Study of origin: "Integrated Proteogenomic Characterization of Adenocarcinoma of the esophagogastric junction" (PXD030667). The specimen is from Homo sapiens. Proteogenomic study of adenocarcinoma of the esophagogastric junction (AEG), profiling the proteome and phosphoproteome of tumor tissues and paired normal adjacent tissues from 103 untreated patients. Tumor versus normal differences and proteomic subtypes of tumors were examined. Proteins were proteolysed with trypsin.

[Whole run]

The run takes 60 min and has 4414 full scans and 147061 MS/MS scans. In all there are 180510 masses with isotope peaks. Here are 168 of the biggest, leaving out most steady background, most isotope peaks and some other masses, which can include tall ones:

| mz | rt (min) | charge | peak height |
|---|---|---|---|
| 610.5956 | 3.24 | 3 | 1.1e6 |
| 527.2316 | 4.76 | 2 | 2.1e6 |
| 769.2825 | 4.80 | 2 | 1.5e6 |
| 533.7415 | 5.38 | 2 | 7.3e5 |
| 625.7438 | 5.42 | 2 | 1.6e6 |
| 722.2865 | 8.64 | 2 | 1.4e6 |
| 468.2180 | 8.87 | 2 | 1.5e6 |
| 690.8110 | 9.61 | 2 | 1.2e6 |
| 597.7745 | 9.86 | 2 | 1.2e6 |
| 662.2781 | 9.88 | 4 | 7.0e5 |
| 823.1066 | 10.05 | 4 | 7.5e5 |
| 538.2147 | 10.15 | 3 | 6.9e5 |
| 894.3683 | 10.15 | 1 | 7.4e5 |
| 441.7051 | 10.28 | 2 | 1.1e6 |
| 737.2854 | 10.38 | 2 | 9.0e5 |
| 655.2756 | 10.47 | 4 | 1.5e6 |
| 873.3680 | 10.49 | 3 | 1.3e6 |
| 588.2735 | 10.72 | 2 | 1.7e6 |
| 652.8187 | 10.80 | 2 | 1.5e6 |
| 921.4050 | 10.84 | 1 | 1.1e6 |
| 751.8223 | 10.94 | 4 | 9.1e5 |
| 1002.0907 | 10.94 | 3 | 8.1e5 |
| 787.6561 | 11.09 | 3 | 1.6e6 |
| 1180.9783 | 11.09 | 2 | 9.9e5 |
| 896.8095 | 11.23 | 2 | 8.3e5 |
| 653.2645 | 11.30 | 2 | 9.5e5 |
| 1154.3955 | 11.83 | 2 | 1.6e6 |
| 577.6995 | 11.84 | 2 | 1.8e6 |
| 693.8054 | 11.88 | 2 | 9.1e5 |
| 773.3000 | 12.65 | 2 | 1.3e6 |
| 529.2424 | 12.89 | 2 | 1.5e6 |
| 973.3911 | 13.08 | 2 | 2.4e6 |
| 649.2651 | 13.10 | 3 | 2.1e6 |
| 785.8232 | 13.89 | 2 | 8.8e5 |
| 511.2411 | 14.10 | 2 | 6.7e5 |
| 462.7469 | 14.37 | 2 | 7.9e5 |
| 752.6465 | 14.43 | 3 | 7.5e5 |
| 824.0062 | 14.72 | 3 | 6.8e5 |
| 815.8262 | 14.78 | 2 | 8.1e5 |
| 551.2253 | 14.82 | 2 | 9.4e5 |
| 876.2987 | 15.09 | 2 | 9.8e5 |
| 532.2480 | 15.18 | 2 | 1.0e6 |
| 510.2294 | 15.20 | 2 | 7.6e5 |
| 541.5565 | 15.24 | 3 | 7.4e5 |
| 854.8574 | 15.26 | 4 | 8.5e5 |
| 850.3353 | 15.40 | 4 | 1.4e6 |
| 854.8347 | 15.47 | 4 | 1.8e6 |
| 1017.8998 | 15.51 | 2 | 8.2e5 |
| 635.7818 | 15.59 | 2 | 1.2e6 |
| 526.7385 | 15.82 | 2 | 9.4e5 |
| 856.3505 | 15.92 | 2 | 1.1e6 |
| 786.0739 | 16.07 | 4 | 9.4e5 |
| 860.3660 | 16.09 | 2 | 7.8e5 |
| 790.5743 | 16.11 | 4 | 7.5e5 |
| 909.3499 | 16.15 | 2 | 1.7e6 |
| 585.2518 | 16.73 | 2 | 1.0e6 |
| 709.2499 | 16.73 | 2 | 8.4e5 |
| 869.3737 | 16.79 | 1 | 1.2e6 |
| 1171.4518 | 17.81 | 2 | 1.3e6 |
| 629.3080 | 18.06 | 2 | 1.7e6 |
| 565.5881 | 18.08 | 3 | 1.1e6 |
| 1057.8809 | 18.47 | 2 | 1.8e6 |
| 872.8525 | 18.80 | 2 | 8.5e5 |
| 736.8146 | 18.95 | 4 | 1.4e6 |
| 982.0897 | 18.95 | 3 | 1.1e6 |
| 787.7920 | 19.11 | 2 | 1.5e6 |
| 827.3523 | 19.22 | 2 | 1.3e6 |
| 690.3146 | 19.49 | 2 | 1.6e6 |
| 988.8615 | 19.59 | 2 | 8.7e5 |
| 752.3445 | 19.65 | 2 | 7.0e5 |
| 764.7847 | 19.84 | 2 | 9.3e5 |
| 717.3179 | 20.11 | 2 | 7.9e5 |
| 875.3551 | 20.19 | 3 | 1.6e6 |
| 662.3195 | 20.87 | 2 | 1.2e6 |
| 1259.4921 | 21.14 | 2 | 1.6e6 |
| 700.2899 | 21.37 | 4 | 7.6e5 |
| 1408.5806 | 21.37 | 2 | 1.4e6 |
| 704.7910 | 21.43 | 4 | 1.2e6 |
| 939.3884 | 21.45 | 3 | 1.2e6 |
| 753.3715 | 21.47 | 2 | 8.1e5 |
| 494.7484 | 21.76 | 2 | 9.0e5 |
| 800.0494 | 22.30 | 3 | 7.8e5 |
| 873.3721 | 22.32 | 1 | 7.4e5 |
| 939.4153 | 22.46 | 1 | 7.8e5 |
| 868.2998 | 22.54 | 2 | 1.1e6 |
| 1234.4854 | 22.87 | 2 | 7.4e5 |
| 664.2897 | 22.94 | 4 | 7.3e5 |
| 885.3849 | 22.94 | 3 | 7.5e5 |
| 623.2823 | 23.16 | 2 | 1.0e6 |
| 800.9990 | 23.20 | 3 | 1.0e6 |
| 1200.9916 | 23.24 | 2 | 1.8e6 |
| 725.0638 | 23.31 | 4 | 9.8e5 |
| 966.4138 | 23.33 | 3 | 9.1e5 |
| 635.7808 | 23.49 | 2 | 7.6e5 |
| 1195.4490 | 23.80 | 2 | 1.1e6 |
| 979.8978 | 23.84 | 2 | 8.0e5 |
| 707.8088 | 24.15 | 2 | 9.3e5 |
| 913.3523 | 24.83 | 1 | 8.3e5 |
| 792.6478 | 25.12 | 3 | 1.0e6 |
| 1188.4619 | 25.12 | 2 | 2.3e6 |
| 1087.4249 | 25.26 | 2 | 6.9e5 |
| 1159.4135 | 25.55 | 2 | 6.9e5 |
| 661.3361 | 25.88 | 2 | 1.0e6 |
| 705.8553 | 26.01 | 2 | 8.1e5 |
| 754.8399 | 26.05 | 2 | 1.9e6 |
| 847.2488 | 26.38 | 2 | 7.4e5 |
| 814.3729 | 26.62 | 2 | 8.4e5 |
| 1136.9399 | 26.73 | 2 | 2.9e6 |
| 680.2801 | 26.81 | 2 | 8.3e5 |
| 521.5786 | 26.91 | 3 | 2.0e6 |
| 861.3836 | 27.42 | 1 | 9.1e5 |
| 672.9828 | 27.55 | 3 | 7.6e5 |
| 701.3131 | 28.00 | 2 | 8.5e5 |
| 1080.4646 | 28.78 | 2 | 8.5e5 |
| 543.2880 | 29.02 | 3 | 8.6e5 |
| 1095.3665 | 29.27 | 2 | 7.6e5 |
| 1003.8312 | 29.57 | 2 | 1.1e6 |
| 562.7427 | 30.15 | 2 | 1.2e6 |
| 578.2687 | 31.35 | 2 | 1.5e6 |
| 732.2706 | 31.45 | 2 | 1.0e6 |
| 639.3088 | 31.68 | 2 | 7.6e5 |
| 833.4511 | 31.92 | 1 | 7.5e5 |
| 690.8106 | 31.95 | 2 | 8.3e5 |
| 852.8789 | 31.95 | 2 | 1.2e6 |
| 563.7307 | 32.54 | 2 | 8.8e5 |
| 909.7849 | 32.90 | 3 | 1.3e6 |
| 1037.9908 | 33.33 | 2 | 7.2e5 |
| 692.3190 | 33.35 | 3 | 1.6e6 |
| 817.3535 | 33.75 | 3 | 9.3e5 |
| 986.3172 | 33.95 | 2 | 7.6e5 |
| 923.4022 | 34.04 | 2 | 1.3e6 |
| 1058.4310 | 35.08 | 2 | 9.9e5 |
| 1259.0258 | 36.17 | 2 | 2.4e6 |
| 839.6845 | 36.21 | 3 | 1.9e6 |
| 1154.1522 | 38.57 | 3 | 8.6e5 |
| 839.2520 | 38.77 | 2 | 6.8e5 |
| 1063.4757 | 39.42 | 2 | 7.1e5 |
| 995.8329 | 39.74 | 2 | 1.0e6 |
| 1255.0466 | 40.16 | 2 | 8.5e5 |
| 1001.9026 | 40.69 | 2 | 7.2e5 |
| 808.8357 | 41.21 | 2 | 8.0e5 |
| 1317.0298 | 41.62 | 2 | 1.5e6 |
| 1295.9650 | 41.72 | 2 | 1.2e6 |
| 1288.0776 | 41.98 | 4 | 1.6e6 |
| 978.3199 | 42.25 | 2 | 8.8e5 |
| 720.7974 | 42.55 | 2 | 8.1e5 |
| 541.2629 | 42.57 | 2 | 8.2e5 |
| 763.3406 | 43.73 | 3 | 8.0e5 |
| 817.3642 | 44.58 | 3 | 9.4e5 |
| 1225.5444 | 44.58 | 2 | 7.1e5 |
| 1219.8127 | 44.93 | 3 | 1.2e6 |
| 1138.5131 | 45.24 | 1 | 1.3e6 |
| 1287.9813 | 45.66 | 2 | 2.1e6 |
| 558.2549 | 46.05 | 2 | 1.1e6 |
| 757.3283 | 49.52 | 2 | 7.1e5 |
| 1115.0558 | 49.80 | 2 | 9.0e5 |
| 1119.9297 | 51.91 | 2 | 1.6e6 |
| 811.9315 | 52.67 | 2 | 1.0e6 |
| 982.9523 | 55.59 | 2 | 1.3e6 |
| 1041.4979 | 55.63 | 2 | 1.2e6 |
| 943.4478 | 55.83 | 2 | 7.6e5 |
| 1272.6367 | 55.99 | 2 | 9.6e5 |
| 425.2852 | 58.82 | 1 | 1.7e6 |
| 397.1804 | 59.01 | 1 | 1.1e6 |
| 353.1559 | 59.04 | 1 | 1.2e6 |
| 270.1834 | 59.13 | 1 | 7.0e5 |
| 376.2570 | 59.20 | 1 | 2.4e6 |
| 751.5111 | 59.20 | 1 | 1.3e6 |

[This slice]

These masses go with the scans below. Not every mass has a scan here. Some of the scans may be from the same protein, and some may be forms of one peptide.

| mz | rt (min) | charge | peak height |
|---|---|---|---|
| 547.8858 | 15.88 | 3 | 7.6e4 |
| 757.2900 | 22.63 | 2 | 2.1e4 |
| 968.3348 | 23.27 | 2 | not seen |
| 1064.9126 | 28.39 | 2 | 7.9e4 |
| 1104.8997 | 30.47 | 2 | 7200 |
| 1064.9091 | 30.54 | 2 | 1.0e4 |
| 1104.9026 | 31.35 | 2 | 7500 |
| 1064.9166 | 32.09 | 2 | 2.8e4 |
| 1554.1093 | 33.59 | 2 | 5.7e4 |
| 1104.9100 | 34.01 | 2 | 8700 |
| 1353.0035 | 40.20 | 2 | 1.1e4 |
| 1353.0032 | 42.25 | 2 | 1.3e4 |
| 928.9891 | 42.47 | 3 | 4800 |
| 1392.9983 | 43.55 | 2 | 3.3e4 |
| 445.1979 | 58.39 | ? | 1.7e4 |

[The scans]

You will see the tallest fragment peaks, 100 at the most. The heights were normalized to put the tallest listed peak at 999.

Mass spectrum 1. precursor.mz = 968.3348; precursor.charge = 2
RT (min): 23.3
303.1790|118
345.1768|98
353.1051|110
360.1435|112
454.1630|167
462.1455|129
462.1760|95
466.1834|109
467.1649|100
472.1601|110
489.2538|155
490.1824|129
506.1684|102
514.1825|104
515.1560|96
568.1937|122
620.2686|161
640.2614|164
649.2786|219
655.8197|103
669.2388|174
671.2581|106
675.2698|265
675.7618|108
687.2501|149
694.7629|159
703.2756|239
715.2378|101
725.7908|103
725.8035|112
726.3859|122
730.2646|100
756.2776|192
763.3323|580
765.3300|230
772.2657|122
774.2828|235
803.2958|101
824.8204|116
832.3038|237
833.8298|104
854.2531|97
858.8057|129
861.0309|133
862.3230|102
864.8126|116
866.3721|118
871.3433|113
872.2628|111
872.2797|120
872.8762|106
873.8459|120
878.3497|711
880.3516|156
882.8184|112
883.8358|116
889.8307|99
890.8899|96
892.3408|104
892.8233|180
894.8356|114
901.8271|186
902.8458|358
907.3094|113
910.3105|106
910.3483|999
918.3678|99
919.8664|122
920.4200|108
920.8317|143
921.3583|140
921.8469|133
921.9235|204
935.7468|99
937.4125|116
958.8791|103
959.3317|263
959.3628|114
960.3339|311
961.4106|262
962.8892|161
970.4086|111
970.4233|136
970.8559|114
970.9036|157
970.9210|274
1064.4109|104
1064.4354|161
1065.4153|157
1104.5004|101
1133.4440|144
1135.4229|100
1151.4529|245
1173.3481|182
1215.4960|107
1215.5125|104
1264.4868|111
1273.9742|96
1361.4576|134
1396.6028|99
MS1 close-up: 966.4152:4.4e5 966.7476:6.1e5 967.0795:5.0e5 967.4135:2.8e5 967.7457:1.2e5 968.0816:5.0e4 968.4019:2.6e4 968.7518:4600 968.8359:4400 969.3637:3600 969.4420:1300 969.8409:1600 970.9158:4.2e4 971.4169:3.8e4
Call: DGTDTS[+79.9663]QSGEDGGC[+57.0215]WQR
Confidence: fair, 80%
Alternatives: DGTDT[+79.9663]SQSGEDGGC[+57.0215]WQR [speculative, 10%]; DGT[+79.9663]DTSQSGEDGGC[+57.0215]WQR [speculative, 5%]
Explained peaks for the first candidate:
303.1790 y(2)
472.1601 b(5)-H2O
489.2538 y(3)
490.1824 b(5)
640.2614 y(11)++
649.2786 y(4)
687.2501 b(7)-H3PO4
715.2378 y(12)-NH3++
763.3323 y(6)
774.2828 y(13)++
854.2531 b(8)-H2O
872.2628 b(8)
878.3497 y(7)
901.8271 y(16)-H2O++
959.3317 precursor-H2O++
1064.4109 y(9)
1133.4440 y(10)-H2O
1151.4529 y(10)
1173.3481 b(11)

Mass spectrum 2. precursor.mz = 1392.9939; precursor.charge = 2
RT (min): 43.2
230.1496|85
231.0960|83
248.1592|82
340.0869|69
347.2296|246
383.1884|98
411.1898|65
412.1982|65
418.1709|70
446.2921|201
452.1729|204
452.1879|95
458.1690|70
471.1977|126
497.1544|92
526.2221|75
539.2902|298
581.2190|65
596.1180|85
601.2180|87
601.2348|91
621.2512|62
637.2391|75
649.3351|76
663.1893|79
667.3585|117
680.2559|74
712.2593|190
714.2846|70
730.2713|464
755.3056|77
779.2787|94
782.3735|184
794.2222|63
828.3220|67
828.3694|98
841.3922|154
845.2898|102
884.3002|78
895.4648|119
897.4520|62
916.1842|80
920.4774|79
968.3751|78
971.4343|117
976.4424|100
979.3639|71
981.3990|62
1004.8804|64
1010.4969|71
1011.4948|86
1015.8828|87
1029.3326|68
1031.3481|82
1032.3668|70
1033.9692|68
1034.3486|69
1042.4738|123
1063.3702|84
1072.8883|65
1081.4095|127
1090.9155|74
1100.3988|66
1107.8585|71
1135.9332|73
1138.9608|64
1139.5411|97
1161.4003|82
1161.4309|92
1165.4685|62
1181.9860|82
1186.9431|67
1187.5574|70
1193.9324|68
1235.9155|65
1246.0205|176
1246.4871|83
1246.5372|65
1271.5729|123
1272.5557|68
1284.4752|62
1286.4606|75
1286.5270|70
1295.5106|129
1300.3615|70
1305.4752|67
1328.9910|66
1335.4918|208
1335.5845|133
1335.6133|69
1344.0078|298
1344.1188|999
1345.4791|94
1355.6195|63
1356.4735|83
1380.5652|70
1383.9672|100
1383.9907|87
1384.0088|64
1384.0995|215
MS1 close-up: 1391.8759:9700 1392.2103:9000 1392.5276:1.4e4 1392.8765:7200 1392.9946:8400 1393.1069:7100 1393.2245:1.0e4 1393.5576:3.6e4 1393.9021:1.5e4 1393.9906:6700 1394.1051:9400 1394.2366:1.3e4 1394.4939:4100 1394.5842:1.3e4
Call: EADIDS[+79.9663]S[+79.9663]DES[+79.9663]DIEEDIDQPSAHK
Confidence: speculative, 25%
Alternatives: n/a
Explained peaks:
411.1898 b(4)-H2O
526.2221 b(5)-H2O
539.2902 y(5)
649.3351 y(6)-H2O
667.3585 y(6)
782.3735 y(7)
895.4648 y(8)
1010.4969 y(9)
1011.4948 y(9) isotope
1139.5411 y(10)
1344.0078 precursor-H3PO4++
1383.9907 precursor-H2O++

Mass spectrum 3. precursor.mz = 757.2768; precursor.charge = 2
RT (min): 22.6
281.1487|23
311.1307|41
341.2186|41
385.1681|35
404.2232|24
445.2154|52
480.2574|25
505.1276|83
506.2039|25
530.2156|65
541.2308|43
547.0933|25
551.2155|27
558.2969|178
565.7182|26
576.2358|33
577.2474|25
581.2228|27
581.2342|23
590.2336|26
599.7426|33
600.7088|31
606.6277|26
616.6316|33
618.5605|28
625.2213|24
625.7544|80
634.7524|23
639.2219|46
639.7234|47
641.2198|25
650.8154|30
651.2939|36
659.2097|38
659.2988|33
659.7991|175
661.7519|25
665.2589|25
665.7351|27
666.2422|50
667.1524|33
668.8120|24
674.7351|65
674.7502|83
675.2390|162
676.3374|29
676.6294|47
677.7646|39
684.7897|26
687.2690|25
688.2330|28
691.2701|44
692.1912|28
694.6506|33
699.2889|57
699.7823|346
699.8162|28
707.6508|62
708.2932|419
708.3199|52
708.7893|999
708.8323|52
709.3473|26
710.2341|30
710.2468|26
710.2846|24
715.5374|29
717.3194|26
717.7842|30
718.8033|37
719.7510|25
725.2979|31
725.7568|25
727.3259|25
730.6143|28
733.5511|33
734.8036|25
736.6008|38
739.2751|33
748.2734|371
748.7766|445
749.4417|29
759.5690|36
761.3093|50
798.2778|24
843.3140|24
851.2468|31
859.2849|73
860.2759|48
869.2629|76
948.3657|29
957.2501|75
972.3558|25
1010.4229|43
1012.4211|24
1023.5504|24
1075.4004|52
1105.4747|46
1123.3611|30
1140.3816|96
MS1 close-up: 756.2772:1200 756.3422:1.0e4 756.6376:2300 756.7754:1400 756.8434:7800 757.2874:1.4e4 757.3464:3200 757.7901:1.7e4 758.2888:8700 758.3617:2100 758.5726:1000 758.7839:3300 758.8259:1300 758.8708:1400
Call: EREDS[+79.9663]GDAEAHAF
Confidence: fair, 75%
Alternatives: n/a
Explained peaks:
445.2154 y(4)
530.2156 b(4)
565.7182 y(11)-H3PO4++
590.2336 b(11)-H3PO4++
625.7544 b(12)-H3PO4++
639.2219 b(11)++
639.7234 b(11)++ isotope
665.7351 b(12)-H2O++
666.2422 b(12)-NH3++
674.7502 b(12)++
708.2932 precursor-H3PO4++
748.2734 precursor-H2O++
748.7766 precursor-NH3++
851.2468 b(7)-H2O
869.2629 b(7)
1123.3611 b(10)-NH3
1140.3816 b(10)

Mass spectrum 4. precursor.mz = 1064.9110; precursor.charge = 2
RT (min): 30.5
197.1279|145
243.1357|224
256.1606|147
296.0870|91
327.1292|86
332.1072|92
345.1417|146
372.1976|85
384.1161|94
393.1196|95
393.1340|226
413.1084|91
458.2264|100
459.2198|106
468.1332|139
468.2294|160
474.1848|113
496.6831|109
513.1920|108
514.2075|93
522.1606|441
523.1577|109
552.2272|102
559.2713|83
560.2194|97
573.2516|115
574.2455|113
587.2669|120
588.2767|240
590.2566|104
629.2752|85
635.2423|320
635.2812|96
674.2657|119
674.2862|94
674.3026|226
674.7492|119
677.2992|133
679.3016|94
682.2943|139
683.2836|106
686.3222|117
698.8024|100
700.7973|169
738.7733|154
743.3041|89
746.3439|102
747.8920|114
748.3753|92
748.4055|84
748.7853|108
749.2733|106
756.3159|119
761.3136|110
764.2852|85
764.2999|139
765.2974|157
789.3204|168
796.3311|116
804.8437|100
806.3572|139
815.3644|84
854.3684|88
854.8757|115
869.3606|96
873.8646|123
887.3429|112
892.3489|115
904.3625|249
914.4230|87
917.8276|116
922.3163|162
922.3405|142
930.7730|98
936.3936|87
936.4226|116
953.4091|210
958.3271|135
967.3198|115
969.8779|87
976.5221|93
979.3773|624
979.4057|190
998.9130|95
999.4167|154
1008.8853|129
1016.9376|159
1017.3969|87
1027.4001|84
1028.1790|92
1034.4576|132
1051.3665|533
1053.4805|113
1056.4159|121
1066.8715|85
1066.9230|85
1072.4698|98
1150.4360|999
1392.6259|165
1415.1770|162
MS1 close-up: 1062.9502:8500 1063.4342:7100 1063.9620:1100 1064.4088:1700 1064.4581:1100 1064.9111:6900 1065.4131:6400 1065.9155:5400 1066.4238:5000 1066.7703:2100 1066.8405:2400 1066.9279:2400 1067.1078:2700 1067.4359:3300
Call: IHSNSS[+79.9663]SEEVSQELESDDG
Confidence: speculative, 30%
Alternatives: IHSNS[+79.9663]SSEEVSQELESDDG [speculative, 30%]; IHSNSSS[+79.9663]EEVSQELESDDG [speculative, 20%]; IHS[+79.9663]NSSSEEVSQELESDDG [speculative, 20%]
Explained peaks for the first candidate:
332.1072 int ESD
393.1196 y(4)
522.1606 y(5)
635.2423 y(6)
674.2657 b(12)-H2O++
674.7492 b(12)-NH3++
698.8024 b(13)-H3PO4++
738.7733 b(13)-H2O++
764.2999 y(7)
892.3489 y(8)
922.3405 b(8)
953.4091 b(9)-H3PO4
969.8779 b(17)++
979.3773 y(9)
1027.4001 b(18)++
1051.3665 b(9)
1056.4159 precursor-NH3++
1150.4360 b(10)

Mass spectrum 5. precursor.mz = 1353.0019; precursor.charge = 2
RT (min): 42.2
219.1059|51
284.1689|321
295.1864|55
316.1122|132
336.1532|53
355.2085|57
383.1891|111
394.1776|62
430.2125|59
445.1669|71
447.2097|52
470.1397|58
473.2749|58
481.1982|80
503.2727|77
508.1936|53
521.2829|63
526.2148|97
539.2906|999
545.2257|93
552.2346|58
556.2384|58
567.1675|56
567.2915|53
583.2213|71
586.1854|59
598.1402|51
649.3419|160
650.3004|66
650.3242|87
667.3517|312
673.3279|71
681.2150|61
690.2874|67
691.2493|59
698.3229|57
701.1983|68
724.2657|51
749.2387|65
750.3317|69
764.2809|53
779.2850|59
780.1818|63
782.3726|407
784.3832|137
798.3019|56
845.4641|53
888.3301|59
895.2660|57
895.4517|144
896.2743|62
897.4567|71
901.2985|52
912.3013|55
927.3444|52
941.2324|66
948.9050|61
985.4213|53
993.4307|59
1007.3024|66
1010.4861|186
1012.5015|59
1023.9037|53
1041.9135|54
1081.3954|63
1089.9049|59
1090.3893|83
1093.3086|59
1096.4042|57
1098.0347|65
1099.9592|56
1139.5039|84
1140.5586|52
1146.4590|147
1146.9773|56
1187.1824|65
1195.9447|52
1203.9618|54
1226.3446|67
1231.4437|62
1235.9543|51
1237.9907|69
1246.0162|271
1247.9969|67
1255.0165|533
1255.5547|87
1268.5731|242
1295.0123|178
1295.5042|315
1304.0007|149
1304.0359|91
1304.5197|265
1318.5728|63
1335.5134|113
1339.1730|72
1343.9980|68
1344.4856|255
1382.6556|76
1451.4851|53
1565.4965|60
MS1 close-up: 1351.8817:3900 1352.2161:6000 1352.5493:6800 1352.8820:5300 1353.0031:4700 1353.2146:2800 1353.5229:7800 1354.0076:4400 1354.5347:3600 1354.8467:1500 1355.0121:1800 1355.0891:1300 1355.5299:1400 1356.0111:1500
Call: EADIDS[+79.9663]S[+79.9663]DESDIEEDIDQPSAHK
Confidence: fair, 70%
Alternatives: EADIDS[+79.9663]SDES[+79.9663]DIEEDIDQPSAHK [speculative, 25%]
Explained peaks for the first candidate:
284.1689 y(2)
316.1122 b(3)
355.2085 y(3)
521.2829 y(5)-H2O
526.2148 b(5)-H2O
539.2906 y(5)
649.3419 y(6)-H2O
650.3242 y(6)-NH3
667.3517 y(6)
782.3726 y(7)
895.2660 b(8)-H3PO4
895.4517 y(8)
896.2743 b(8)-H3PO4 isotope
948.9050 y(17)-H3PO4++
1010.4861 y(9)
1081.3954 y(18)++
1089.9049 y(19)-H3PO4++
1146.4590 y(20)-H3PO4++
1203.9618 y(21)-H3PO4++
1268.5731 y(11)
1304.0007 precursor-H3PO4++
1343.9980 precursor-H2O++
1344.4856 precursor-NH3++

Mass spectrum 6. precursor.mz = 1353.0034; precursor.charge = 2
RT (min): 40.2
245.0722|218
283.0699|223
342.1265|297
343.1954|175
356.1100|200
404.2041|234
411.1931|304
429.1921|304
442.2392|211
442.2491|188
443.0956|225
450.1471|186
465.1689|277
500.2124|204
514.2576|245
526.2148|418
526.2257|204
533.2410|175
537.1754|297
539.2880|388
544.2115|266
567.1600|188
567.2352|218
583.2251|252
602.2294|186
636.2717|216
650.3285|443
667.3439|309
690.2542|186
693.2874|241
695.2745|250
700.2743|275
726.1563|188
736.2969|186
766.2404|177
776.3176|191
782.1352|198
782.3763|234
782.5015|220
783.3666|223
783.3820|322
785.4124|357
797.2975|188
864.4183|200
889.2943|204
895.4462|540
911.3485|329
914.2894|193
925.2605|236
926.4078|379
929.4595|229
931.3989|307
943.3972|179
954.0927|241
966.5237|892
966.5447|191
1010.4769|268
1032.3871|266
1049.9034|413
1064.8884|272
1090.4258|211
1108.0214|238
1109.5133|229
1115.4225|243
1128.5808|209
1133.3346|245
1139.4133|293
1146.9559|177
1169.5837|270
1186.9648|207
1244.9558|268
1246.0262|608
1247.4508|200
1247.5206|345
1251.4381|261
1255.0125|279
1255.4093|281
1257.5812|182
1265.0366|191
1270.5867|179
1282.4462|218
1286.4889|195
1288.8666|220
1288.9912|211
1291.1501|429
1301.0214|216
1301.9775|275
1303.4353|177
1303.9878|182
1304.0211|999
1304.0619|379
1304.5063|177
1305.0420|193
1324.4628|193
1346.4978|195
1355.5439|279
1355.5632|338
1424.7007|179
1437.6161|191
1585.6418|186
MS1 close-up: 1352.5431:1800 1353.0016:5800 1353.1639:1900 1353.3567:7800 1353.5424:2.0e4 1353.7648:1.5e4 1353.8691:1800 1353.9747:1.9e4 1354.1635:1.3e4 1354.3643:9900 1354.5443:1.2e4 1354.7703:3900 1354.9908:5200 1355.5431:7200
Call: EADIDSS[+79.9663]DES[+79.9663]DIEEDIDQPSAHK
Confidence: tentative, 60%
Alternatives: EADIDS[+79.9663]SDES[+79.9663]DIEEDIDQPSAHK [speculative, 15%]; EADIDS[+79.9663]S[+79.9663]DESDIEEDIDQPSAHK [speculative, 10%]
Explained peaks for the first candidate:
429.1921 b(4)
442.2392 y(4)
526.2148 b(5)-H2O
539.2880 y(5)
544.2115 b(5)
667.3439 y(6)
700.2743 b(7)-H3PO4
782.3763 y(7)
895.4462 y(8)
1010.4769 y(9)
1032.3871 y(18)-H3PO4++
1303.9878 precursor-H3PO4++

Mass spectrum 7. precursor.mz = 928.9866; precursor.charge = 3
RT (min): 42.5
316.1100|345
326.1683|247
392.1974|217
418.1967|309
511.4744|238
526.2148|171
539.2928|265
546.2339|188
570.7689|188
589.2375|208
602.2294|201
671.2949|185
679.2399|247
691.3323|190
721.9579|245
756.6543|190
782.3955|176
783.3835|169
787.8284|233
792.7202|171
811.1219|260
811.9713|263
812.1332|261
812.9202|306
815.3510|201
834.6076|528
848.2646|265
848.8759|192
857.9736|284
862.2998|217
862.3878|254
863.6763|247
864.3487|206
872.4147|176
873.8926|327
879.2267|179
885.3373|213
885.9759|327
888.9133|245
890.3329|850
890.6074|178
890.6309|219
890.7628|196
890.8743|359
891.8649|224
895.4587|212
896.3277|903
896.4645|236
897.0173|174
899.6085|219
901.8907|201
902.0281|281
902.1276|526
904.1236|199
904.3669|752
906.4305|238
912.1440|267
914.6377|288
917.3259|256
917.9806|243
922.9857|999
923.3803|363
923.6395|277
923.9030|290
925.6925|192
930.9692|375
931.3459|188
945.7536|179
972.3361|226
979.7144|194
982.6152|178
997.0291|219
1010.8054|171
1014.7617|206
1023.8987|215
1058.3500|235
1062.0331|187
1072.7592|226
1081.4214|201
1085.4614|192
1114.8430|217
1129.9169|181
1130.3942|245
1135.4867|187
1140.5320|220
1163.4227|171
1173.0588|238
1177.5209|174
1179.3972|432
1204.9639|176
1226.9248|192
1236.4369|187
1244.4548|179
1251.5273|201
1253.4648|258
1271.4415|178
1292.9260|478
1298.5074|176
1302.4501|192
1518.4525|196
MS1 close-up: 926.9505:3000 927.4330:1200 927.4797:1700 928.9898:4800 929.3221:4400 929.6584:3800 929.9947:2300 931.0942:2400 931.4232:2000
Call: EADIDS[+79.9663]S[+79.9663]DES[+79.9663]DIEEDIDQPSAHK
Confidence: speculative, 35%
Alternatives: n/a
Explained peaks:
316.1100 b(3)
526.2148 b(5)-H2O
539.2928 y(5)
691.3323 y(12)++
862.2998 y(21)+++
885.9759 y(22)+++
895.4587 y(8)
896.3277 precursor-H3PO4+++
896.4645 y(8) isotope
922.9857 precursor-H2O+++
1129.9169 y(19)-H3PO4++
1226.9248 y(20)-NH3++
1251.5273 y(11)-NH3
1292.9260 y(21)++

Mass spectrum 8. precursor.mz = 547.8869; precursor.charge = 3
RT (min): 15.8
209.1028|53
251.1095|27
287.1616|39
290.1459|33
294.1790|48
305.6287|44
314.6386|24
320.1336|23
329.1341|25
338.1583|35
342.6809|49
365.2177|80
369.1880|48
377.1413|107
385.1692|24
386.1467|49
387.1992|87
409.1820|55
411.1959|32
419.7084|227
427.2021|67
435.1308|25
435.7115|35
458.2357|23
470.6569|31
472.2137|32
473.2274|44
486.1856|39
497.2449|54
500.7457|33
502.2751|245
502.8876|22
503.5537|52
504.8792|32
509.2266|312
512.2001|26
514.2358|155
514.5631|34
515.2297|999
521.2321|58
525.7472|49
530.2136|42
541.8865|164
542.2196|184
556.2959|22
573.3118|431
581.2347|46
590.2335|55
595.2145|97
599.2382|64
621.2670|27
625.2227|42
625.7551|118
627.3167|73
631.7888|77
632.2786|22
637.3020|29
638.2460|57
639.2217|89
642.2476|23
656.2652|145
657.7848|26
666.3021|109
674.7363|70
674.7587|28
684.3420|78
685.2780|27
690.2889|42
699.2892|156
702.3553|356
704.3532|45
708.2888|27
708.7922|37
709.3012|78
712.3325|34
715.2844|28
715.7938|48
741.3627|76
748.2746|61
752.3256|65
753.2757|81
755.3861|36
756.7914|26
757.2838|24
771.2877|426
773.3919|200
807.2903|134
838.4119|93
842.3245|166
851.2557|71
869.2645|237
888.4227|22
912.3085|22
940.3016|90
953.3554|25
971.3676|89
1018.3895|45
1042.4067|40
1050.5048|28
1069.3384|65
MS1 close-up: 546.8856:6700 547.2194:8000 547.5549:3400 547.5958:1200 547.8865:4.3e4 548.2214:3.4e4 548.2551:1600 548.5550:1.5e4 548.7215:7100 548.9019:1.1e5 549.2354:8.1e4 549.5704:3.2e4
Call: EREDS[+79.9663]GDAEAHAFK
Confidence: firm, 99%
Alternatives: n/a
Explained peaks:
209.1028 int AH
287.1616 y(5)++
294.1790 y(2)
342.6809 y(6)-H2O++
365.2177 y(3)
386.1467 b(7)-H3PO4++
387.1992 y(7)++
409.1820 int AEAH
435.1308 b(7)++
435.7115 y(8)-H2O++
470.6569 b(8)++
473.2274 y(9)++
486.1856 b(9)-H3PO4++
502.2751 y(4)
515.2297 precursor-H3PO4+++
530.2136 b(4)
541.8865 precursor-H2O+++
542.2196 precursor-NH3+++
573.3118 y(5)
590.2335 b(11)-H3PO4++
599.2382 b(5)-H3PO4
625.7551 b(12)-H3PO4++
639.2217 b(11)++
656.2652 b(6)-H3PO4
674.7363 b(12)++
684.3420 y(6)-H2O
699.2892 b(13)-H3PO4++
702.3553 y(6)
748.2746 b(13)++
755.3861 y(7)-H2O
771.2877 b(7)-H3PO4
773.3919 y(7)
842.3245 b(8)-H3PO4
851.2557 b(7)-H2O
869.2645 b(7)
888.4227 y(8)
912.3085 a(8)
940.3016 b(8)
971.3676 b(9)-H3PO4
1042.4067 b(10)-H3PO4
1069.3384 b(9)

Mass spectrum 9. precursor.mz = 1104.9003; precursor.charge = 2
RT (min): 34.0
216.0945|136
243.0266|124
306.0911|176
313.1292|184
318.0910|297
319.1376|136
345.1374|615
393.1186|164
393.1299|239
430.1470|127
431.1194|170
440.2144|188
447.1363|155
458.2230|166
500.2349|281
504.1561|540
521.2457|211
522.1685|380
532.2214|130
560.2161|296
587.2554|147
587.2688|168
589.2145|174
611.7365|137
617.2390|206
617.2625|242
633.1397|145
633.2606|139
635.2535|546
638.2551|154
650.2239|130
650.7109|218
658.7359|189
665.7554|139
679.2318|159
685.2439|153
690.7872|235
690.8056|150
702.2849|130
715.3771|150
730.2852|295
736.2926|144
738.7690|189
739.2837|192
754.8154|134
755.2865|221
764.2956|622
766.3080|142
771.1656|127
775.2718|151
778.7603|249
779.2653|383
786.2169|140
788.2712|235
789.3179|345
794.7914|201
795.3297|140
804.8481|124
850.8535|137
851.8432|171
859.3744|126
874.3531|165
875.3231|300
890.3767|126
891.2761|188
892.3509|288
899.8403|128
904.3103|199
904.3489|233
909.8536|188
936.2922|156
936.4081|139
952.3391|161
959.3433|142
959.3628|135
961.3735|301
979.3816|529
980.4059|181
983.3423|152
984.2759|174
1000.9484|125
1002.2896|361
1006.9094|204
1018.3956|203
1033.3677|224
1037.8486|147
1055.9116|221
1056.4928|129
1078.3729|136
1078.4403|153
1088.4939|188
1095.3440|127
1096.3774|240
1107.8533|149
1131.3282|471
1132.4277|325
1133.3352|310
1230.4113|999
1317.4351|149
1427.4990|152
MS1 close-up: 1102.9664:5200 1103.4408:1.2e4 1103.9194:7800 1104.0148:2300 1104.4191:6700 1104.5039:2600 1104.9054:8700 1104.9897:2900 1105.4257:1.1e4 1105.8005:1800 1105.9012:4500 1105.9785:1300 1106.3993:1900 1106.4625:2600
Call: IHSNS[+79.9663]S[+79.9663]SEEVSQELESDDG
Confidence: tentative, 40%
Alternatives: IHS[+79.9663]NSS[+79.9663]SEEVSQELESDDG [tentative, 40%]; IHSNS[+79.9663]SS[+79.9663]EEVSQELESDDG [speculative, 5%]; IHS[+79.9663]NSSS[+79.9663]EEVSQELESDDG [speculative, 5%]
Explained peaks for the first candidate:
306.0911 y(3)
318.0910 int SDD
345.1374 int SQE
393.1299 y(4)
447.1363 int ESDD
458.2230 int SQEL
500.2349 int QELE
504.1561 y(5)-H2O
521.2457 b(5)-H3PO4
522.1685 y(5)
617.2390 y(6)-H2O
635.2535 y(6)
650.2239 b(11)-H2O++
650.7109 b(11)-NH3++
764.2956 y(7)
775.2718 b(7)-H3PO4
778.7603 b(13)-H2O++
779.2653 b(13)-NH3++
786.2169 b(6)
795.3297 b(14)-H3PO4++
874.3531 y(8)-H2O
875.3231 y(8)-NH3
892.3509 y(8)
899.8403 b(15)-H2O++
904.3103 b(8)-H3PO4
952.3391 b(16)++
961.3735 y(9)-H2O
979.3816 y(9)
984.2759 b(8)-H2O
1002.2896 b(8)
1018.3956 b(18)-H3PO4++
1033.3677 b(9)-H3PO4
1055.9116 precursor-H3PO4++
1078.4403 y(10)
1096.3774 precursor-NH3++
1131.3282 b(9)
1132.4277 b(10)-H3PO4
1230.4113 b(10)
1317.4351 b(11)
1427.4990 b(12)-H2O

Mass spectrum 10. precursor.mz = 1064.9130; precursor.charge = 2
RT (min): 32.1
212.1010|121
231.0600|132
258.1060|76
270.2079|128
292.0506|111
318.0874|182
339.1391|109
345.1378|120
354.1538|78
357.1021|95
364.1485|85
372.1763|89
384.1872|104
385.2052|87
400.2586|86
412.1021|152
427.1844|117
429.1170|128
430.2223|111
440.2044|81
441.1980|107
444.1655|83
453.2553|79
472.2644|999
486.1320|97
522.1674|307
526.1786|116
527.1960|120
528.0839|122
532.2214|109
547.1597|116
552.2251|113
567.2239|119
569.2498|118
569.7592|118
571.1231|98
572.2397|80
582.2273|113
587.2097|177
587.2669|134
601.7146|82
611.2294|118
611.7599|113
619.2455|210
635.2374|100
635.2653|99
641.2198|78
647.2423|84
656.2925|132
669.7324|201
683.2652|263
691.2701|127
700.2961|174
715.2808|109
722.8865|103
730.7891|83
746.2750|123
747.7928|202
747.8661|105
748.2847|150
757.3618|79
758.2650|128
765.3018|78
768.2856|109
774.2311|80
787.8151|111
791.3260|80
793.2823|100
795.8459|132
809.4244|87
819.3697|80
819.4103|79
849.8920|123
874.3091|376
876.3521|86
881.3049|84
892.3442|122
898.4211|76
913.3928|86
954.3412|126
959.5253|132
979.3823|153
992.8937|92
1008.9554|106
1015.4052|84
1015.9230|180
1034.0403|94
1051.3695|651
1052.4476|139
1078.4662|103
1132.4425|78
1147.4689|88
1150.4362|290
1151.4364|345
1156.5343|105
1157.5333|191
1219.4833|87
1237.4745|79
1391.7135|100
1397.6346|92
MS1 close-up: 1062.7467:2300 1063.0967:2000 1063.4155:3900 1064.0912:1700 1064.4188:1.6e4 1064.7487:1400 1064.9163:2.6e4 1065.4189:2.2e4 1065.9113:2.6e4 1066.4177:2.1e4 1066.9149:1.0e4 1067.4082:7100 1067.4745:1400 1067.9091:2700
Call: IHSNS[+79.9663]SSEEVSQELESDDG
Confidence: speculative, 30%
Alternatives: IHS[+79.9663]NSSSEEVSQELESDDG [speculative, 20%]; IHSNSS[+79.9663]SEEVSQELESDDG [speculative, 20%]; IHSNSSS[+79.9663]EEVSQELESDDG [speculative, 20%]
Explained peaks for the first candidate:
339.1391 int HSN
345.1378 int SQE
372.1763 int ELE
522.1674 y(5)
619.2455 b(11)++
683.2652 b(12)++
746.2750 y(7)-H2O
747.7928 b(13)++
793.2823 b(7)
892.3442 y(8)
979.3823 y(9)
1015.9230 precursor-H3PO4++
1051.3695 b(9)
1052.4476 b(10)-H3PO4
1078.4662 y(10)
1132.4425 b(10)-H2O
1150.4362 b(10)
1151.4364 b(10) isotope
1219.4833 b(11)-H2O
1237.4745 b(11)

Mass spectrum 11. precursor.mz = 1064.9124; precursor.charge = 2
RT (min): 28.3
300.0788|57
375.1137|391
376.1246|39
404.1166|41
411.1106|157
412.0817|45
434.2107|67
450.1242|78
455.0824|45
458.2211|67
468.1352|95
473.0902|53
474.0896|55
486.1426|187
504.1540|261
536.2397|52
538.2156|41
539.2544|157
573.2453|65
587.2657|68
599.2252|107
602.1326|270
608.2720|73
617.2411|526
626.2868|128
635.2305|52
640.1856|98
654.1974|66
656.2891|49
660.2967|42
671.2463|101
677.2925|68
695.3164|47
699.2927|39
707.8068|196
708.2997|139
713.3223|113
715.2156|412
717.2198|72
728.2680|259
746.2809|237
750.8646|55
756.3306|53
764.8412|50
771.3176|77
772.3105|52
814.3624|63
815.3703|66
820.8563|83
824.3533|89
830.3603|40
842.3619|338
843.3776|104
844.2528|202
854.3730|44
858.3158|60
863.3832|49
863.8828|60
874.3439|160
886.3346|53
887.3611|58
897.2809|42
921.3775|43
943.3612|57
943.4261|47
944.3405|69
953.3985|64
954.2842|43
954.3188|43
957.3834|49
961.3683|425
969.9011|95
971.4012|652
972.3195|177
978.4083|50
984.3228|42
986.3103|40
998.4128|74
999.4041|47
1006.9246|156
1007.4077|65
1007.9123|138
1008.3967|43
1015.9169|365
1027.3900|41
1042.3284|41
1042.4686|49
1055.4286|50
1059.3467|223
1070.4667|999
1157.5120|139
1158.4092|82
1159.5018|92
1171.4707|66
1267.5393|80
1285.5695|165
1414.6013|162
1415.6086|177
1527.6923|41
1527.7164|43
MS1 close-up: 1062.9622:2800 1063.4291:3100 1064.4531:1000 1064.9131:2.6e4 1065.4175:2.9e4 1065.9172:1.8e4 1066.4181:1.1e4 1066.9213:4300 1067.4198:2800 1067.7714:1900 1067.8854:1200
Call: IHSNSSSEEVSQELES[+79.9663]DDG
Confidence: firm, 99%
Alternatives: n/a
Explained peaks:
375.1137 y(4)-H3PO4
434.2107 b(4)-H2O
455.0824 y(4)-H2O
458.2211 int SQEL
473.0902 y(4)
504.1540 y(5)-H3PO4
539.2544 b(5)
602.1326 y(5)
608.2720 b(6)-H2O
617.2411 y(6)-H3PO4
626.2868 b(6)
695.3164 b(7)-H2O
699.2927 b(13)-NH3++
707.8068 b(13)++
713.3223 b(7)
715.2156 y(6)
746.2809 y(7)-H3PO4
814.3624 a(8)
815.3703 a(8) isotope
824.3533 b(8)-H2O
842.3619 b(8)
844.2528 y(7)
863.3832 b(16)-H3PO4++
863.8828 b(16)-H3PO4++ isotope
874.3439 y(8)-H3PO4
953.3985 b(9)-H2O
954.3188 y(8)-H2O
961.3683 y(9)-H3PO4
971.4012 b(9)
972.3195 y(8)
978.4083 b(18)-H3PO4++
1015.9169 precursor-H3PO4++
1027.3900 b(18)++
1042.3284 y(9)-NH3
1059.3467 y(9)
1070.4667 b(10)
1157.5120 b(11)
1158.4092 y(10)
1267.5393 b(12)-H2O
1285.5695 b(12)
1414.6013 b(13)
1415.6086 b(13) isotope
1527.6923 b(14)

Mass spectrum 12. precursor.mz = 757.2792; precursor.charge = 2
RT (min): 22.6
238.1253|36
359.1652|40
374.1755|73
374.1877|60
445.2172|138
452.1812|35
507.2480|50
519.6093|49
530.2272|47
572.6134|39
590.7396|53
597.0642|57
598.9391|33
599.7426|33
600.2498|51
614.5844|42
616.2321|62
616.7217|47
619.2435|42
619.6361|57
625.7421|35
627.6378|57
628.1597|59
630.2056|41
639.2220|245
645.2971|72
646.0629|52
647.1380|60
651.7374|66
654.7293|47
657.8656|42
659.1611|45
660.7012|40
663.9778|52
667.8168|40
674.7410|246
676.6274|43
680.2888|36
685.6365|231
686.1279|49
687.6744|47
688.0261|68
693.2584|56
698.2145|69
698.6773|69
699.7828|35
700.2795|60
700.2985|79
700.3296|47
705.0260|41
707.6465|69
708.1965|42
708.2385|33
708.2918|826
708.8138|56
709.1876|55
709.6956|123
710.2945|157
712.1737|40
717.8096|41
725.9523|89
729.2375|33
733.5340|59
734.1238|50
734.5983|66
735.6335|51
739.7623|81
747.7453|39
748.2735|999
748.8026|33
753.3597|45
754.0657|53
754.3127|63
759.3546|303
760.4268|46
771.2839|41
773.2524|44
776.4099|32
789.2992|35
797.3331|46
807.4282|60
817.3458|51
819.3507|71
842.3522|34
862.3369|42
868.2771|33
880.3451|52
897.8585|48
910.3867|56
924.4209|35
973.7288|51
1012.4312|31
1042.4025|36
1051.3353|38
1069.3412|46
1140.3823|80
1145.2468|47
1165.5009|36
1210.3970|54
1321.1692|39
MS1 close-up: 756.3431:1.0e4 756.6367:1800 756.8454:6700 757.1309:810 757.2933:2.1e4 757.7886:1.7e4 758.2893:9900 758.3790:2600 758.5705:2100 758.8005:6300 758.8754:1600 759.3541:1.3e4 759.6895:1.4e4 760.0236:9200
Against scan 8, this peptide measures about 128.10 Da lighter. Shared peaks include scan 8's b(9), b(11)++ and b(12)++. Shifted by that mass: scan 8's y(5) to 445.2172 (y(4) here), y(7) to 645.2971 (y(6) here).
Call: EREDS[+79.9663]GDAEAHAF
Confidence: firm, 99%
Alternatives: n/a
Explained peaks:
445.2172 y(4)
639.2220 b(11)++
645.2971 y(6)
674.7410 b(12)++
708.2918 precursor-H3PO4++
748.2735 precursor-H2O++
771.2839 b(7)-H3PO4
817.3458 y(8)
1042.4025 b(10)-H3PO4
1051.3353 b(9)-H2O
1069.3412 b(9)
1140.3823 b(10)
1210.3970 y(11)-H2O

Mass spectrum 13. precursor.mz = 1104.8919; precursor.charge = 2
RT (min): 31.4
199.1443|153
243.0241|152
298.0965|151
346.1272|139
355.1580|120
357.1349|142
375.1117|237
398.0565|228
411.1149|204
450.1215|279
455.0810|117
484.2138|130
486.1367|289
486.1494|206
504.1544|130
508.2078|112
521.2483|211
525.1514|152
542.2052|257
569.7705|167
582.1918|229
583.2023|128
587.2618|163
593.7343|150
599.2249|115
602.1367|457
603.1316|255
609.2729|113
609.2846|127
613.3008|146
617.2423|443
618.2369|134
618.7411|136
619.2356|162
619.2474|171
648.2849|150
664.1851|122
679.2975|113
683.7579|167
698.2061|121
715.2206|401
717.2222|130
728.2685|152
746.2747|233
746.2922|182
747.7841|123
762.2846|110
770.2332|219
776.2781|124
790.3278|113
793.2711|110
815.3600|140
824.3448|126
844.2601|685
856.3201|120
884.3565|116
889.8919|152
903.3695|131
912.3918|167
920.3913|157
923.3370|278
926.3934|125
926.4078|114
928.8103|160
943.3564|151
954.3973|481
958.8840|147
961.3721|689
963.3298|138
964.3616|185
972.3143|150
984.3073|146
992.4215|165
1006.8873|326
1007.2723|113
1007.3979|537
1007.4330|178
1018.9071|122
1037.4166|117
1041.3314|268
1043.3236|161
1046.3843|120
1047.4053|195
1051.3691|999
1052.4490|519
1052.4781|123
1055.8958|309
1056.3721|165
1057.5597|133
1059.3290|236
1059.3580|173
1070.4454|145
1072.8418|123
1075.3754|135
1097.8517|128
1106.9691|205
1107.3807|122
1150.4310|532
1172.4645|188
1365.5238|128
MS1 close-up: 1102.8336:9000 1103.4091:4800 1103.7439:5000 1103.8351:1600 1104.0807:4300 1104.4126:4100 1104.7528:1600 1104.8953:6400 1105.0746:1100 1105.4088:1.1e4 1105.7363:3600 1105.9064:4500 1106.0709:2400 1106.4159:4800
Call: IHSNS[+79.9663]SSEEVSQELES[+79.9663]DDG
Confidence: speculative, 30%
Alternatives: IHS[+79.9663]NSSSEEVSQELES[+79.9663]DDG [speculative, 25%]; IHSNSSS[+79.9663]EEVSQELES[+79.9663]DDG [speculative, 25%]; IHSNSS[+79.9663]SEEVSQELES[+79.9663]DDG [speculative, 20%]
Explained peaks for the first candidate:
375.1117 y(4)-H3PO4
398.0565 int S[+79.9663]DD
455.0810 y(4)-H2O
504.1544 y(5)-H3PO4
521.2483 b(5)-H3PO4
602.1367 y(5)
617.2423 y(6)-H3PO4
619.2356 b(5)
715.2206 y(6)
746.2922 y(7)-H3PO4
747.7841 b(13)++
824.3448 b(8)-H3PO4
844.2601 y(7)
903.3695 b(16)-H3PO4++
943.3564 b(16)-H2O++
961.3721 y(9)-H3PO4
972.3143 y(8)
1041.3314 y(9)-H2O
1051.3691 b(9)
1052.4781 b(10)-H3PO4
1055.8958 precursor-H3PO4++
1059.3580 y(9)
1150.4310 b(10)
1365.5238 b(12)

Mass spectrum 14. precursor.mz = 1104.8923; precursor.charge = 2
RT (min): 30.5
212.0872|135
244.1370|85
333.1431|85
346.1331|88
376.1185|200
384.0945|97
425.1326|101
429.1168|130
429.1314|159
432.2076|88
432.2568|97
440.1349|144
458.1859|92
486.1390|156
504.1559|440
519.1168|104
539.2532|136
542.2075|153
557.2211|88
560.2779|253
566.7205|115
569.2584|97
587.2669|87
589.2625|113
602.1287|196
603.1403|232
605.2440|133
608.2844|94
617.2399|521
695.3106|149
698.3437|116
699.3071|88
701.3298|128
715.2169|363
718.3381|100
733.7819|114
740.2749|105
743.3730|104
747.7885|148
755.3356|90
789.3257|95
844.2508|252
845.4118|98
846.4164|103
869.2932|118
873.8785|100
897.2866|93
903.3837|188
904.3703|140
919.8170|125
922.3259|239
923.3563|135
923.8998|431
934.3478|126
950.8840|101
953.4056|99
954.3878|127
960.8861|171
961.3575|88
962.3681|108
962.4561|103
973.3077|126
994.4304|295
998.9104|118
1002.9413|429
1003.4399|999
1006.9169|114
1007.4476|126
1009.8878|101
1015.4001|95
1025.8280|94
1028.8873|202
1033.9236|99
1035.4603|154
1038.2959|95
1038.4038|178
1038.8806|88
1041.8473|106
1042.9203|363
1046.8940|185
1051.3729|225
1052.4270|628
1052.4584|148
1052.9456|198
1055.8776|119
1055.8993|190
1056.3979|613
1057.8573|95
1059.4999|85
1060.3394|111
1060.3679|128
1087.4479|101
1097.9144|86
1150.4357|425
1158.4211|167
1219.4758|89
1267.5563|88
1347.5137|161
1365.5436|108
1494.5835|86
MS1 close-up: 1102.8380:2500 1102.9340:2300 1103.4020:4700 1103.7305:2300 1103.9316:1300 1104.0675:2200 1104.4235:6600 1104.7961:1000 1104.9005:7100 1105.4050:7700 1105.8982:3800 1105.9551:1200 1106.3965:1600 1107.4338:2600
Against scan 11, this peptide measures about 79.96 Da heavier. Shared peaks include that scan's b(5), y(5), y(6), y(7) and y(10). Shifted by that mass: that scan's b(8) to 922.3259, b(9) to 1051.3729, b(10) to 1150.4357, b(12) to 1365.5436, b(13) to 1494.5835.
Call: IHSNSS[+79.9663]SEEVSQELES[+79.9663]DDG
Confidence: tentative, 55%
Alternatives: IHSNSSS[+79.9663]EEVSQELES[+79.9663]DDG [speculative, 35%]; IHSNS[+79.9663]SSEEVSQELES[+79.9663]DDG [speculative, 5%]
Explained peaks for the first candidate:
504.1559 y(5)-H3PO4
539.2532 b(5)
566.7205 b(10)-H2O++
602.1287 y(5)
608.2844 b(6)-H3PO4
617.2399 y(6)-H3PO4
695.3106 b(7)-H3PO4
715.2169 y(6)
747.7885 b(13)++
755.3356 b(14)-H3PO4++
844.2508 y(7)
922.3259 b(8)
953.4056 b(9)-H3PO4
960.8861 b(17)-H3PO4++
961.3575 y(9)-H3PO4
962.3681 y(9)-H3PO4 isotope
1051.3729 b(9)
1052.4584 b(10)-H3PO4
1055.8993 precursor-H3PO4++
1150.4357 b(10)
1158.4211 y(10)
1219.4758 b(11)-H2O
1267.5563 b(12)-H3PO4
1347.5137 b(12)-H2O
1365.5436 b(12)
1494.5835 b(13)

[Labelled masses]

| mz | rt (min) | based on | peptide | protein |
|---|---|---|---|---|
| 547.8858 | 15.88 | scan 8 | EREDS[+79.9663]GDAEAHAFK | BRD7 |
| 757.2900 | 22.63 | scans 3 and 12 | EREDS[+79.9663]GDAEAHAF | BRD7 |
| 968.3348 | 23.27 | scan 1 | DGTDTS[+79.9663]QSGEDGGC[+57.0215]WQR (site uncertain) | BRD7 |
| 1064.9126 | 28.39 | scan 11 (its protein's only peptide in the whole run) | IHSNSSSEEVSQELES[+79.9663]DDG | PID1 (rests on one peptide) |
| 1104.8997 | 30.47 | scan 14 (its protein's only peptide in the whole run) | IHSNSS[+79.9663]SEEVSQELES[+79.9663]DDG (site uncertain) | PID1 (rests on one peptide) |
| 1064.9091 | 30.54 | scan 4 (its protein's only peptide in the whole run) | IHSNSS[+79.9663]SEEVSQELESDDG (site uncertain) | PID1 (rests on one peptide) |
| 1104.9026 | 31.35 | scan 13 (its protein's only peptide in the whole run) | IHSNS[+79.9663]SSEEVSQELES[+79.9663]DDG (site uncertain) | PID1 (rests on one peptide) |
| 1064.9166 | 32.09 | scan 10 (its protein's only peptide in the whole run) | IHSNS[+79.9663]SSEEVSQELESDDG (site uncertain) | PID1 (rests on one peptide) |
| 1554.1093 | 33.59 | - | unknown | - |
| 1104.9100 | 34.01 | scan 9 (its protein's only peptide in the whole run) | IHSNS[+79.9663]S[+79.9663]SEEVSQELESDDG (site uncertain) | PID1 (rests on one peptide) |
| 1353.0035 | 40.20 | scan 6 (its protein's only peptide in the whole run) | EADIDSS[+79.9663]DES[+79.9663]DIEEDIDQPSAHK (site uncertain) | CPSF2 (rests on one peptide) |
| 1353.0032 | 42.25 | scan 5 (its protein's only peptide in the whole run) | EADIDS[+79.9663]S[+79.9663]DESDIEEDIDQPSAHK (site uncertain) | CPSF2 (rests on one peptide) |
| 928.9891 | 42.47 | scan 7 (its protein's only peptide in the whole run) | EADIDS[+79.9663]S[+79.9663]DES[+79.9663]DIEEDIDQPSAHK (only a guess) | CPSF2, if the peptide is right (rests on one peptide) |
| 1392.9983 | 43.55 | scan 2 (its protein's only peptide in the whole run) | EADIDS[+79.9663]S[+79.9663]DES[+79.9663]DIEEDIDQPSAHK (only a guess) | CPSF2, if the peptide is right (rests on one peptide) |
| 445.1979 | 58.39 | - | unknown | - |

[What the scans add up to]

- Scans 1, 8 and 12: 3 peptides of Bromodomain-containing protein 7 (BRD7, Q9NPI1). These scans cover residues 258-288 of its 651 residues. Scan 3 may belong here too.